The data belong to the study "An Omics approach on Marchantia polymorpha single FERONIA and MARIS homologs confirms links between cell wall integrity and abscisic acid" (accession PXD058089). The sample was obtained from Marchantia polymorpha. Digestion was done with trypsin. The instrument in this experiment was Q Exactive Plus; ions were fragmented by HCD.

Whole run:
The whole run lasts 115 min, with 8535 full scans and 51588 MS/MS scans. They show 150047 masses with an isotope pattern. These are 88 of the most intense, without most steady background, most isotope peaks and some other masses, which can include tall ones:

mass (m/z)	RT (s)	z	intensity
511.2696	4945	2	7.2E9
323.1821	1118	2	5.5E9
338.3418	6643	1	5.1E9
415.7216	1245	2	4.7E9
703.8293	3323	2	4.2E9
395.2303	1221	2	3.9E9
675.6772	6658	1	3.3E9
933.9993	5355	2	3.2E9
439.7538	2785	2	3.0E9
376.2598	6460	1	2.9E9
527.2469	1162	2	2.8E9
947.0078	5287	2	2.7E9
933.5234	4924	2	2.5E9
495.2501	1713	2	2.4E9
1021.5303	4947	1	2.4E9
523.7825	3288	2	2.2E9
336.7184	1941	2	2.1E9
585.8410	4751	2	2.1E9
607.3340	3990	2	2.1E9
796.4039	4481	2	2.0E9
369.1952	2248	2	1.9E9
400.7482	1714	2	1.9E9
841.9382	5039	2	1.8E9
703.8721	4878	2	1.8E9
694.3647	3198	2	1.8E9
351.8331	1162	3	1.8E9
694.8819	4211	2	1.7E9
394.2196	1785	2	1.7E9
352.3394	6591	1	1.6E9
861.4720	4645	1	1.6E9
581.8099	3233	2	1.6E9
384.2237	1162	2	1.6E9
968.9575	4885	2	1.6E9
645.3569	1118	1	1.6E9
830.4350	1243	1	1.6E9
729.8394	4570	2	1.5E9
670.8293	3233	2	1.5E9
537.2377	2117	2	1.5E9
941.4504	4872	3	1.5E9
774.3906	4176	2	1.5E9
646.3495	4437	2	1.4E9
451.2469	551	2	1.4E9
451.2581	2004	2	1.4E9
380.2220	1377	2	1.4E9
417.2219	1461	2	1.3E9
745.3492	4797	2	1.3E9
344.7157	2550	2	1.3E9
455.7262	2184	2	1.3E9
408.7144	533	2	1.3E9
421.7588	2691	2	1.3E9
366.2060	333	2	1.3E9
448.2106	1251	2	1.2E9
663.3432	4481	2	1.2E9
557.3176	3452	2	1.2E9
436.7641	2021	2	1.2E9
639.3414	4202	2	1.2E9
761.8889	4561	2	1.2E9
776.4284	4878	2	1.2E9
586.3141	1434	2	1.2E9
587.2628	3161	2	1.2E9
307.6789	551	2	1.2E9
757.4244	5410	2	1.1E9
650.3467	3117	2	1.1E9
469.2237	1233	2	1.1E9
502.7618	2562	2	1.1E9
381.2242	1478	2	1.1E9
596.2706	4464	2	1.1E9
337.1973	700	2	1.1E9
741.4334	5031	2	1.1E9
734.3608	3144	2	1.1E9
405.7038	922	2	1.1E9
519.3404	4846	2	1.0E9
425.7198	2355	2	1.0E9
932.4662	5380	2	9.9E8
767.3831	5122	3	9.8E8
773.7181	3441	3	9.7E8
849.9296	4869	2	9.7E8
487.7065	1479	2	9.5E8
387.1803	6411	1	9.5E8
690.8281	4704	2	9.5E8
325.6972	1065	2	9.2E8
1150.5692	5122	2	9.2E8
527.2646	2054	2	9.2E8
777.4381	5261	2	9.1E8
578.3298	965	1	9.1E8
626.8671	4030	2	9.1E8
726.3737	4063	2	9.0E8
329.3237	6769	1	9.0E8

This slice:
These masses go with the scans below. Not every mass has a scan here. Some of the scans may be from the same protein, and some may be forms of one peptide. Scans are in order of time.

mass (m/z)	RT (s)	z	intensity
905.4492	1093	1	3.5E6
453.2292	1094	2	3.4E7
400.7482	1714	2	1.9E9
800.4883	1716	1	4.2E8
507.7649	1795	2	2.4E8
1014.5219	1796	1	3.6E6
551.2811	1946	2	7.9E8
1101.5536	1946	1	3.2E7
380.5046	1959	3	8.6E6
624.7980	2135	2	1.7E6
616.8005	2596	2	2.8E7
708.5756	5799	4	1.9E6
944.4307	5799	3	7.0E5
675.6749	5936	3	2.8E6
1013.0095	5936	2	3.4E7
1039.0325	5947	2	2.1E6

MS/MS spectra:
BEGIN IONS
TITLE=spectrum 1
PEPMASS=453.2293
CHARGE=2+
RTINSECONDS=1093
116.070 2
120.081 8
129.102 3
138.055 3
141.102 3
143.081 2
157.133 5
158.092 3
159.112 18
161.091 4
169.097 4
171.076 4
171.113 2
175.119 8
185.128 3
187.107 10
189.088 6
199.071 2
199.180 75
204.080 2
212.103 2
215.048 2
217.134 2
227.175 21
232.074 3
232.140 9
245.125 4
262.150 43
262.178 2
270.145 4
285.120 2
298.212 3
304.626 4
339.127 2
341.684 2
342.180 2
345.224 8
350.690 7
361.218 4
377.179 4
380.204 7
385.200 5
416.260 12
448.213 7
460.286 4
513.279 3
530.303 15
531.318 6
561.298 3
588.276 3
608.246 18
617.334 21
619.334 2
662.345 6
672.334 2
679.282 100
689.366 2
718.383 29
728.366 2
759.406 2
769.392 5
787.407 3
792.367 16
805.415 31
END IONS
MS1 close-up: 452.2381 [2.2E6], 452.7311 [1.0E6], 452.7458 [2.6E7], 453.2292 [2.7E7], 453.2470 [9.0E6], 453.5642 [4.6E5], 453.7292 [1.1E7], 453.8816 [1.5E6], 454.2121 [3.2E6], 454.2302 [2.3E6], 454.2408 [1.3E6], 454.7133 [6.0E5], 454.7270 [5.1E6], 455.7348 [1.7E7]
Annotation: 175.12 [y1], 262.15 [y2], 377.18 [y3], 448.21 [y4], 608.25 [y5], 304.63 [y5(2+)], 679.28 [y6], 792.37 [y7], 227.18 [b2], 298.21 [b3], 158.09 [y1-17], 245.13 [y2-17], 199.18 [a2], 157.13 [internal IA-28], 185.13 [internal IA], 204.08 [internal AC[Carbamidomethyl]-28], 232.07 [internal AC[Carbamidomethyl]]
Potential peptides:
1. IIAC[Carbamidomethyl]ADSR: 99%

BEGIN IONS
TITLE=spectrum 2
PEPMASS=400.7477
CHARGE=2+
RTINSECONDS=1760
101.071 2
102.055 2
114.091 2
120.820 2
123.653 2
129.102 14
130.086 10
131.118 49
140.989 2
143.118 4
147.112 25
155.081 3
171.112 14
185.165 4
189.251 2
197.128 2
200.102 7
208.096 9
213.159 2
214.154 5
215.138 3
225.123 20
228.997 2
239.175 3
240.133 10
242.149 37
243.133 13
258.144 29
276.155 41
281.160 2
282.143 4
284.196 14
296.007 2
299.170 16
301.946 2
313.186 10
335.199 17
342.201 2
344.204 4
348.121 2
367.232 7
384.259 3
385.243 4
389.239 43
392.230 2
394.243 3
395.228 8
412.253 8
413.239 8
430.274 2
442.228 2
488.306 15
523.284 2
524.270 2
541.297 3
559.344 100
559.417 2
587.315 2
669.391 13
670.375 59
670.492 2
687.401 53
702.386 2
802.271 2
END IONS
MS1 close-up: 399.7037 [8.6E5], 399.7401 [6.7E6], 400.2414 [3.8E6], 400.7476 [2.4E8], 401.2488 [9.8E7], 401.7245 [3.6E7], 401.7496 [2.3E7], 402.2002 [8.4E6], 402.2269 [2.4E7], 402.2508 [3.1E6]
Annotation: 147.11 [y1], 276.16 [y2], 389.24 [y3], 488.31 [y4], 559.34 [y5], 687.40 [y6], 344.20 [y6(2+)], 242.15 [b2], 313.19 [b3], 412.25 [b4], 129.10 [y1-18], 130.09 [y1-17], 258.14 [y2-18], 669.39 [y6-18], 670.38 [y6-17], 335.20 [y6-18(2+)], 225.12 [b2-17], 394.24 [b4-18], 395.23 [b4-17], 214.15 [a2], 384.26 [a4], 392.23 [parent-17(2+)], 143.12 [internal AV-28], 171.11 [internal AV], 185.17 [internal VI-28], 200.10 [internal QA], 213.16 [internal VI], 215.14 [internal IE-28], 243.13 [internal IE], 284.20 [internal AVI], 299.17 [internal QAV], 342.20 [internal VIE], 413.24 [internal AVIE], 101.07 [imm(Q)], 102.06 [imm(E)]
Potential peptides:
1. IQAVIEK: 98%

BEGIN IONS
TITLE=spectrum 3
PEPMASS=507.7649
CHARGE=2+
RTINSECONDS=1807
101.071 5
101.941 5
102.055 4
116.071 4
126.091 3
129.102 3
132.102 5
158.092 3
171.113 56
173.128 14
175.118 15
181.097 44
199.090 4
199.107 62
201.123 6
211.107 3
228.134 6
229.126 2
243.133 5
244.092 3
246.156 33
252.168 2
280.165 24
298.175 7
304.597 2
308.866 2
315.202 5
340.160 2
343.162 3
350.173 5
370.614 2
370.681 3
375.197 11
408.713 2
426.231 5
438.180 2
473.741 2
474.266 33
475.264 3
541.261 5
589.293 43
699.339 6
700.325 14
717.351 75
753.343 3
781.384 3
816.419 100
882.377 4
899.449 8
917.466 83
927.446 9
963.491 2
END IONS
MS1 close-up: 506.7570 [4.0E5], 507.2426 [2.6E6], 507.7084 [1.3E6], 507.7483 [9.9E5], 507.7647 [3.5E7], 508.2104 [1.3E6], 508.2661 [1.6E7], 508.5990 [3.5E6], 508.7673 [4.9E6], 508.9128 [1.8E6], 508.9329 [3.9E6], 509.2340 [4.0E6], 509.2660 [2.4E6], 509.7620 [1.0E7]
Annotation: 175.12 [y1], 246.16 [y2], 375.20 [y3], 474.27 [y4], 589.29 [y5], 717.35 [y6], 816.42 [y7], 408.71 [y7(2+)], 917.47 [y8], 199.11 [b2], 298.18 [b3], 426.23 [b4], 541.26 [b5], 158.09 [y1-17], 229.13 [y2-17], 699.34 [y6-18], 700.33 [y6-17], 350.17 [y6-18(2+)], 899.45 [y8-18], 181.10 [b2-18], 280.17 [b3-18], 171.11 [a2], 173.13 [internal TV-28], 201.12 [internal TV], 228.13 [internal VQ], 244.09 [internal QD], 343.16 [internal VQD], 101.07 [imm(Q)], 102.06 [imm(E)]
Potential peptides:
1. PTVQDVEAR: 99%

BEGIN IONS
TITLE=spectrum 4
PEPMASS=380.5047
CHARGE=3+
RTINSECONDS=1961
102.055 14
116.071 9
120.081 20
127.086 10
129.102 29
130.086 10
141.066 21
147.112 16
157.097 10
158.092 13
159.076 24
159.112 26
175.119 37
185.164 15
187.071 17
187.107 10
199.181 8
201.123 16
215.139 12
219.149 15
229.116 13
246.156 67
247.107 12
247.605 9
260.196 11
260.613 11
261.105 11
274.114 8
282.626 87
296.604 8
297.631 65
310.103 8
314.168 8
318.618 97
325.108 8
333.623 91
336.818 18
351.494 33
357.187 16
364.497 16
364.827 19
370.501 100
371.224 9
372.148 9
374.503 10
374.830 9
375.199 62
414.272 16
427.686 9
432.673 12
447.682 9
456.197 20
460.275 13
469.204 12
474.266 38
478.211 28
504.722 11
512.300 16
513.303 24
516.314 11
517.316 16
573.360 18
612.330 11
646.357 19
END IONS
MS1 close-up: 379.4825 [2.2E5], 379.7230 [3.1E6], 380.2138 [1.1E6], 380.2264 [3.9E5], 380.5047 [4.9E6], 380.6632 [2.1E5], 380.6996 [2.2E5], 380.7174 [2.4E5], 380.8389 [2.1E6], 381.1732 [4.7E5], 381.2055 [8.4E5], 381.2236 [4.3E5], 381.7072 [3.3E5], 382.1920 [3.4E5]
Compared with scan 3, this peptide measures about 124.98 Da heavier. Shared peaks include scan 3's y1, y2, y3 and y4.
Annotation: 175.12 [y1], 246.16 [y2], 375.20 [y3], 474.27 [y4], 427.69 [y7(2+)], 478.21 [y8(2+)], 351.49 [y9(3+)], 158.09 [y1-17], 357.19 [y3-18], 469.20 [y8-18(2+)], 157.10 [a2], 374.50 [parent-18(3+)], 374.83 [parent-17(3+)], 102.06 [imm(E)]
Potential peptides:
1. SPTVQDVEAR with a calcium ion in place of two protons (+37.947 Da); the site is not settled: 90%

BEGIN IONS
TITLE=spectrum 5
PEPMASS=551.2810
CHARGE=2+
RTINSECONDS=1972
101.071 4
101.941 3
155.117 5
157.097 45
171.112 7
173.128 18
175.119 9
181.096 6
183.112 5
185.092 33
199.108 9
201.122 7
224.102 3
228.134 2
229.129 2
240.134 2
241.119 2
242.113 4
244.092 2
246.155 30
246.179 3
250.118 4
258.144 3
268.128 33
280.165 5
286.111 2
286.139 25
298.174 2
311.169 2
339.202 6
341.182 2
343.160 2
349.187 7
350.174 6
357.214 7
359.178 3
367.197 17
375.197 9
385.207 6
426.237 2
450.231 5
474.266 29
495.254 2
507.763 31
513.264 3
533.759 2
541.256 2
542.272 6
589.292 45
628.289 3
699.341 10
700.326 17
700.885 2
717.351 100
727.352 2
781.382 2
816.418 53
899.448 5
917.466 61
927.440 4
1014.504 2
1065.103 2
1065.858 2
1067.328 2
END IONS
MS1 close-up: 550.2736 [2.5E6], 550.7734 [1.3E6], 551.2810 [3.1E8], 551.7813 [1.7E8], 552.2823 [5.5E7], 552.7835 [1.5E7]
Relative to scan 4, this peptide measures about 37.94 Da lighter. Recurring here: that scan's y1, y2, y3 and y4.
Annotation: 175.12 [y1], 246.16 [y2], 375.20 [y3], 474.27 [y4], 589.29 [y5], 717.35 [y6], 359.18 [y6(2+)], 816.42 [y7], 917.47 [y8], 507.76 [y9(2+)], 185.09 [b2], 286.14 [b3], 385.21 [b4], 513.26 [b5], 628.29 [b6], 927.44 [b9], 229.13 [y2-17], 699.34 [y6-18], 700.33 [y6-17], 350.17 [y6-18(2+)], 899.45 [y8-18], 450.23 [y8-18(2+)], 268.13 [b3-18], 367.20 [b4-18], 495.25 [b5-18], 157.10 [a2], 258.14 [a3], 357.21 [a4], 542.27 [parent-18(2+)], 171.11 [internal PT-28], 173.13 [internal TV-28], 181.10 [internal PT-18], 183.11 [internal TV-18], 199.11 [internal PT], 201.12 [internal TV], 228.13 [internal VQ], 244.09 [internal QD], 280.17 [internal PTV-18], 298.17 [internal PTV], 343.16 [internal VQD], 541.26 [internal PTVQD], 101.07 [imm(Q)]
Potential peptides:
1. SPTVQDVEAR: 99%

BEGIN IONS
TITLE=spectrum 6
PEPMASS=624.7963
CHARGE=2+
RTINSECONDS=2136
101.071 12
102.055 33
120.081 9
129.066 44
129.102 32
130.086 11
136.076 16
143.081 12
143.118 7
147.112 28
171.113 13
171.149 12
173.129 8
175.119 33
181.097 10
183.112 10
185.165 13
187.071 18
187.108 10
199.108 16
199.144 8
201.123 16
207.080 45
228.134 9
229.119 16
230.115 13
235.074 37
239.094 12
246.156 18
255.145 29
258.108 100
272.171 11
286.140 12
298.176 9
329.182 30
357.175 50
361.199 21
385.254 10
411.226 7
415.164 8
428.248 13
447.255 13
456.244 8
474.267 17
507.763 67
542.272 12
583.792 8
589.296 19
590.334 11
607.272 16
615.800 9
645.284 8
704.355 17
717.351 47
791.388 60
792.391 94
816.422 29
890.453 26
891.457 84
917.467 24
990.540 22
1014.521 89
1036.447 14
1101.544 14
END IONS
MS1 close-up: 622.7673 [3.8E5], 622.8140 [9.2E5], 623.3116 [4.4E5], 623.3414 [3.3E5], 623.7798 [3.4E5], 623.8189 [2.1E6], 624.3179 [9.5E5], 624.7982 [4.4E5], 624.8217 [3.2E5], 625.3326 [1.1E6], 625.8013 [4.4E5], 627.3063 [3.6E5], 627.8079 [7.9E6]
Against scan 5, this peptide measures about 147.03 Da heavier. Shared peaks include that scan's y1, y2, y4, y5, y6, y7, y8 and y9(2+).
Annotation: 175.12 [y1], 246.16 [y2], 474.27 [y4], 589.30 [y5], 717.35 [y6], 816.42 [y7], 917.47 [y8], 1014.52 [y9], 507.76 [y9(2+)], 1101.54 [y10], 235.07 [b2], 542.27 [y10-18(2+)], 415.16 [b4-18], 207.08 [a2], 286.14 [internal SPT], 298.18 [internal PTV], 329.18 [internal TVQ], 101.07 [imm(Q)], 102.06 [imm(E)]
Potential peptides:
1. M[Oxidation]SPTVQDVEAR: 99%

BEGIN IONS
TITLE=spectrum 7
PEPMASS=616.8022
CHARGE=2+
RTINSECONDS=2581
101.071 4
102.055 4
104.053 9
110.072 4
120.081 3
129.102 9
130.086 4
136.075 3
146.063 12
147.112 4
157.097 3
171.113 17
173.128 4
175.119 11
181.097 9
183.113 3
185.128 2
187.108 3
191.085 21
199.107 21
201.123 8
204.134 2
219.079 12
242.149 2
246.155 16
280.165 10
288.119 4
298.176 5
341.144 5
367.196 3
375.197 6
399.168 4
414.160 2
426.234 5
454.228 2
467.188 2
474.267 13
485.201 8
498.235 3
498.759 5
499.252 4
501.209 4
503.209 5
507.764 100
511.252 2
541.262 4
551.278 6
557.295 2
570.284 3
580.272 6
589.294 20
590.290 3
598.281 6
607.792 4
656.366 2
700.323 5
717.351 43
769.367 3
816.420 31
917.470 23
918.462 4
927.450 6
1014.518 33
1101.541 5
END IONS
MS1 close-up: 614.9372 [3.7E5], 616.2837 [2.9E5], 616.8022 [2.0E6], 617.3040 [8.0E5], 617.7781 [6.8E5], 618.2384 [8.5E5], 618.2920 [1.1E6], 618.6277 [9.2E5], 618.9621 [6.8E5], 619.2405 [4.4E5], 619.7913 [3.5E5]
Relative to scan 6, the neutral mass is about 15.99 Da lighter. Shared peaks include that scan's y2, y4, y5, y6, y7, y8, y9 and y9(2+). Moved by the same mass: scan 6's b2 to 219.08.
Annotation: 175.12 [y1], 246.16 [y2], 375.20 [y3], 474.27 [y4], 589.29 [y5], 717.35 [y6], 816.42 [y7], 917.47 [y8], 1014.52 [y9], 507.76 [y9(2+)], 551.28 [y10(2+)], 219.08 [b2], 700.32 [y6-17], 498.76 [y9-18(2+)], 499.25 [y9-17(2+)], 399.17 [b4-18], 498.24 [b5-18], 191.09 [a2], 607.79 [parent-18(2+)], 171.11 [internal PT-28], 173.13 [internal TV-28], 181.10 [internal PT-18], 183.11 [internal TV-18], 199.11 [internal PT], 201.12 [internal TV], 280.17 [internal PTV-18], 298.18 [internal PTV], 426.23 [internal PTVQ], 541.26 [internal PTVQD], 101.07 [imm(Q)], 102.06 [imm(E)], 104.05 [imm(M)]
Potential peptides:
1. MSPTVQDVEAR: 99%

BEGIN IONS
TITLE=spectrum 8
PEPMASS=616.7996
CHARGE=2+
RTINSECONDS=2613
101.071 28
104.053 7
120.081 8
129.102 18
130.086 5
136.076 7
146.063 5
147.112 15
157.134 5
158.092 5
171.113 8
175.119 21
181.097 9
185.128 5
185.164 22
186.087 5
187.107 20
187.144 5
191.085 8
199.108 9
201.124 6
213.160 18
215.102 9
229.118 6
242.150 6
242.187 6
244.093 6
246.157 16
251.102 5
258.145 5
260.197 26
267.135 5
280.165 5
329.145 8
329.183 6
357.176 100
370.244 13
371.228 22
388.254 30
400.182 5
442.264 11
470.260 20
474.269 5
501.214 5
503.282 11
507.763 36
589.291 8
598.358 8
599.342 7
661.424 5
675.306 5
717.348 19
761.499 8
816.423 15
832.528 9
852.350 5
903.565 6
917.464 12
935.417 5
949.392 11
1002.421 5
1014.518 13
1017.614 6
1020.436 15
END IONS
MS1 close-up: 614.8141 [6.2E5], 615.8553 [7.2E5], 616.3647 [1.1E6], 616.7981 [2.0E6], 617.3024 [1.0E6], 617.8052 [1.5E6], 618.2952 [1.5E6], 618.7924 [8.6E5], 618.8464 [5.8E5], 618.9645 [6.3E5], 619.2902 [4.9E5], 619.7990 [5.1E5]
Same precursor as scan 7. The peaks in common include that scan's y2, y4, y5, y6, y7, y8, y9 and y9(2+).
Annotation: 175.12 [y1], 246.16 [y2], 474.27 [y4], 589.29 [y5], 717.35 [y6], 816.42 [y7], 917.46 [y8], 1014.52 [y9], 507.76 [y9(2+)], 158.09 [y1-17], 191.09 [a2], 329.18 [internal TVQ], 101.07 [imm(Q)], 104.05 [imm(M)]
Potential peptides:
1. MSPTVQDVEAR: 99%

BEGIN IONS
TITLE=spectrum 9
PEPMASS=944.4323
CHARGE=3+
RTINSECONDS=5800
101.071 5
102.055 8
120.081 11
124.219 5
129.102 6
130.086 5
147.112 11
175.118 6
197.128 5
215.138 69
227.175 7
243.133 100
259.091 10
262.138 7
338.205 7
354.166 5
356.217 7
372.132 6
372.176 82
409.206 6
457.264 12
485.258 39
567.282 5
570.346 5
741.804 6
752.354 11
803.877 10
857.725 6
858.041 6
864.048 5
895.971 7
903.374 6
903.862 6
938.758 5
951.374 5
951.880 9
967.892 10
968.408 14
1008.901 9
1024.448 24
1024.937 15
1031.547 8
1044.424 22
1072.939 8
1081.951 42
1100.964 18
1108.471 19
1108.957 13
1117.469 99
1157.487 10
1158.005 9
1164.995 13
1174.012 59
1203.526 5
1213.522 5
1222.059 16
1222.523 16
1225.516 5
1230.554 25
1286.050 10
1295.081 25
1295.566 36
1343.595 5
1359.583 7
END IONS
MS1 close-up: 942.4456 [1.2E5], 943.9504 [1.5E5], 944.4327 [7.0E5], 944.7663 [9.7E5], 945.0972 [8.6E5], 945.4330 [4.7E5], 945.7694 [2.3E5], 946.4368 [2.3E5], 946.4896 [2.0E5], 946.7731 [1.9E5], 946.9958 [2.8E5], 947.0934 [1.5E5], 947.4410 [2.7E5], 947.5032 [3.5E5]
Annotation: 147.11 [y1], 262.14 [y2], 409.21 [y3], 752.35 [y7], 903.37 [y16(2+)], 967.89 [y17(2+)], 1081.95 [y19(2+)], 1117.47 [y20(2+)], 1174.01 [y21(2+)], 1230.55 [y22(2+)], 1295.08 [y23(2+)], 1359.58 [y24(2+)], 243.13 [b2], 372.18 [b3], 485.26 [b4], 129.10 [y1-18], 130.09 [y1-17], 1072.94 [y19-18(2+)], 1108.47 [y20-18(2+)], 1108.96 [y20-17(2+)], 354.17 [b3-18], 215.14 [a2], 457.26 [a4], 938.76 [parent-17(3+)], 227.18 [internal LL], 259.09 [internal EE], 338.21 [internal ELL-18], 356.22 [internal ELL], 101.07 [imm(Q)], 102.06 [imm(E)], 120.08 [imm(F)]
Potential peptides:
1. LEELLADLENLSVEEQSEGQSAFDK with a calcium ion in place of two protons (+37.947 Da) (unlocalised): 90%

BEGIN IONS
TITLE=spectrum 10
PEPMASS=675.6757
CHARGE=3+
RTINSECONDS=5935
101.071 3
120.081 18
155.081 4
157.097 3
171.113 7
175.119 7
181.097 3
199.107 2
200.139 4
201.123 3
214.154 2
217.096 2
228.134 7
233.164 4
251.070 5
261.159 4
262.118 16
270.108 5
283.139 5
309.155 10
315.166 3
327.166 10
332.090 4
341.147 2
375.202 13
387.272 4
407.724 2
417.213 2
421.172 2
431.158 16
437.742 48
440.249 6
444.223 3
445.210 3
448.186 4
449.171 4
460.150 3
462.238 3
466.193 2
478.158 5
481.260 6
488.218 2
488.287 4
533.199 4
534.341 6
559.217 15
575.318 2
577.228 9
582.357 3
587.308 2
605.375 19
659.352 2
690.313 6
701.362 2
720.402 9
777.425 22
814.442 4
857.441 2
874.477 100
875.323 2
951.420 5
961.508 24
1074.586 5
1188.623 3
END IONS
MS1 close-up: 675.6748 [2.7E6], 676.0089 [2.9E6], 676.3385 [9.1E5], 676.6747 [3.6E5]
Annotation: 175.12 [y1], 387.27 [y3], 534.34 [y4], 605.38 [y5], 720.40 [y6], 777.43 [y7], 874.48 [y8], 437.74 [y8(2+)], 961.51 [y9], 481.26 [y9(2+)], 1074.59 [y10], 251.07 [b2], 449.17 [b4], 577.23 [b5], 690.31 [b6], 951.42 [b8], 659.35 [y12-18(2+)], 431.16 [b4-18], 559.22 [b5-18], 421.17 [a4], 155.08 [internal PG], 171.11 [internal PT-28], 181.10 [internal PT-18], 199.11 [internal PT], 200.14 [internal NL-28], 201.12 [internal LS], 228.13 [internal NL], 233.16 [internal IF-28], 261.16 [internal IF], 262.12 [internal FN], 270.11 [internal PGD], 309.16 [internal PTQ-18], 315.17 [internal NLS], 327.17 [internal PTQ], 341.15 [internal PGDA], 375.20 [internal IFN], 440.25 [internal PTQI], 478.16 [internal C[Trioxidation]PTQ], 488.29 [internal IFNL], 701.36 [internal PTQIFN], 101.07 [imm(Q)], 120.08 [imm(F)]
Potential peptides:
1. VC[Trioxidation]PTQIFNLSPGDAFVIR: 90%

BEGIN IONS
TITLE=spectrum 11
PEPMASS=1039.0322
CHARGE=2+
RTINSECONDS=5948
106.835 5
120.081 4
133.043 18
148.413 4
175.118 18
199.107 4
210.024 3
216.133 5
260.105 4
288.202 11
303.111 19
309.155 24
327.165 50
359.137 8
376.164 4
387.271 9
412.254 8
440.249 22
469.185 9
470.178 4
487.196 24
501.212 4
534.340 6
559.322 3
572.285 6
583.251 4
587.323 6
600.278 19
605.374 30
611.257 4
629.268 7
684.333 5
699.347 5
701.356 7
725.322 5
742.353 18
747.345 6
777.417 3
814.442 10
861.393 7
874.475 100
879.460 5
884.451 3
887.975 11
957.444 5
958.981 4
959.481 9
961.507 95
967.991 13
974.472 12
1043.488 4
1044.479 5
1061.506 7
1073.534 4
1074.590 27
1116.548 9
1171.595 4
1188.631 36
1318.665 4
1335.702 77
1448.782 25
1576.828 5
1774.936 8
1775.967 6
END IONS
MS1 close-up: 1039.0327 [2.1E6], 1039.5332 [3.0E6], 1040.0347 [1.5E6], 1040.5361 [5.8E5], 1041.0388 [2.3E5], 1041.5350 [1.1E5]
Against scan 10, this peptide measures about 52.04 Da heavier. Recurring here: that scan's y1, y3, y4, y5, y7, y8, y9 and y10. Shifted by that mass: that scan's b2 to 303.11, b4 to 501.21, b5 to 629.27, b6 to 742.35.
Annotation: 175.12 [y1], 288.20 [y2], 387.27 [y3], 534.34 [y4], 605.37 [y5], 777.42 [y7], 874.48 [y8], 961.51 [y9], 1074.59 [y10], 1188.63 [y11], 1335.70 [y12], 1448.78 [y13], 1774.94 [y16], 887.98 [y16(2+)], 967.99 [y17(2+)], 303.11 [b2], 501.21 [b4], 629.27 [b5], 742.35 [b6], 1116.55 [b9], 1318.67 [y12-17], 879.46 [y16-17(2+)], 958.98 [y17-18(2+)], 959.48 [y17-17(2+)], 611.26 [b5-18], 725.32 [b6-17], 199.11 [internal PT], 309.16 [internal PTQ-18], 327.17 [internal PTQ], 359.14 [internal C[Carbamidomethyl]PT], 440.25 [internal PTQI], 487.20 [internal C[Carbamidomethyl]PTQ], 701.36 [internal PTQIFN], 120.08 [imm(F)], 133.04 [imm(C(cam))]
Potential peptides:
1. [Carbamyl]-VC[Carbamidomethyl]PTQIFNLSPGDAFVIR: 80%

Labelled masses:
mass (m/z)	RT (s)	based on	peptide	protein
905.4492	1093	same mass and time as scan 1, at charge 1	IIAC[Carbamidomethyl]ADSR	Carbonic anhydrase (A0AAF6BPH0)
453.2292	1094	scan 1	IIAC[Carbamidomethyl]ADSR	Carbonic anhydrase (A0AAF6BPH0)
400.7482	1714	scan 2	IQAVIEK	Carbonic anhydrase (A0AAF6BPH0)
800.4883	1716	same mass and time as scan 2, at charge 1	IQAVIEK	Carbonic anhydrase (A0AAF6BPH0)
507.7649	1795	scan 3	PTVQDVEAR	Carbonic anhydrase (A0AAF6BPH0)
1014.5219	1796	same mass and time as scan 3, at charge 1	PTVQDVEAR	Carbonic anhydrase (A0AAF6BPH0)
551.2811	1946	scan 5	SPTVQDVEAR	Carbonic anhydrase (A0AAF6BPH0)
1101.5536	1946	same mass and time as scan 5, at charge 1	SPTVQDVEAR	Carbonic anhydrase (A0AAF6BPH0)
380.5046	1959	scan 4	SPTVQDVEAR and a calcium ion in place of two protons (+37.947 Da), position not fixed by the fragments	Carbonic anhydrase (A0AAF6BPH0)
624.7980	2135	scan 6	M[Oxidation]SPTVQDVEAR	Carbonic anhydrase (A0AAF6BPH0)
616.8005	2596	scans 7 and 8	MSPTVQDVEAR	Carbonic anhydrase (A0AAF6BPH0)
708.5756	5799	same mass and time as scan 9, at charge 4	LEELLADLENLSVEEQSEGQSAFDK and a calcium ion in place of two protons (+37.947 Da), position not fixed by the fragments	Carbonic anhydrase (A0AAF6BPH0)
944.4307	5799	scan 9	LEELLADLENLSVEEQSEGQSAFDK, carrying a calcium ion in place of two protons (+37.947 Da) at an undetermined site	Carbonic anhydrase (A0AAF6BPH0)
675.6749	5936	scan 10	VC[Trioxidation]PTQIFNLSPGDAFVIR	Carbonic anhydrase (A0AAF6BPH0)
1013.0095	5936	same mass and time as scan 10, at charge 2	VC[Trioxidation]PTQIFNLSPGDAFVIR	Carbonic anhydrase (A0AAF6BPH0)
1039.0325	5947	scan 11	[Carbamyl]-VC[Carbamidomethyl]PTQIFNLSPGDAFVIR (uncertain)	Carbonic anhydrase (A0AAF6BPH0), if the peptide is right

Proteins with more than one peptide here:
- Scans 1, 2, 3, 4, 5, 6, 7, 8, 9 and 10: 7 peptides of Carbonic anhydrase (Mp_6g07320, A0AAF6BPH0). These scans cover residues 1-18, 30-54 and 87-112 of its 254 residues. Scan 11 may belong here too.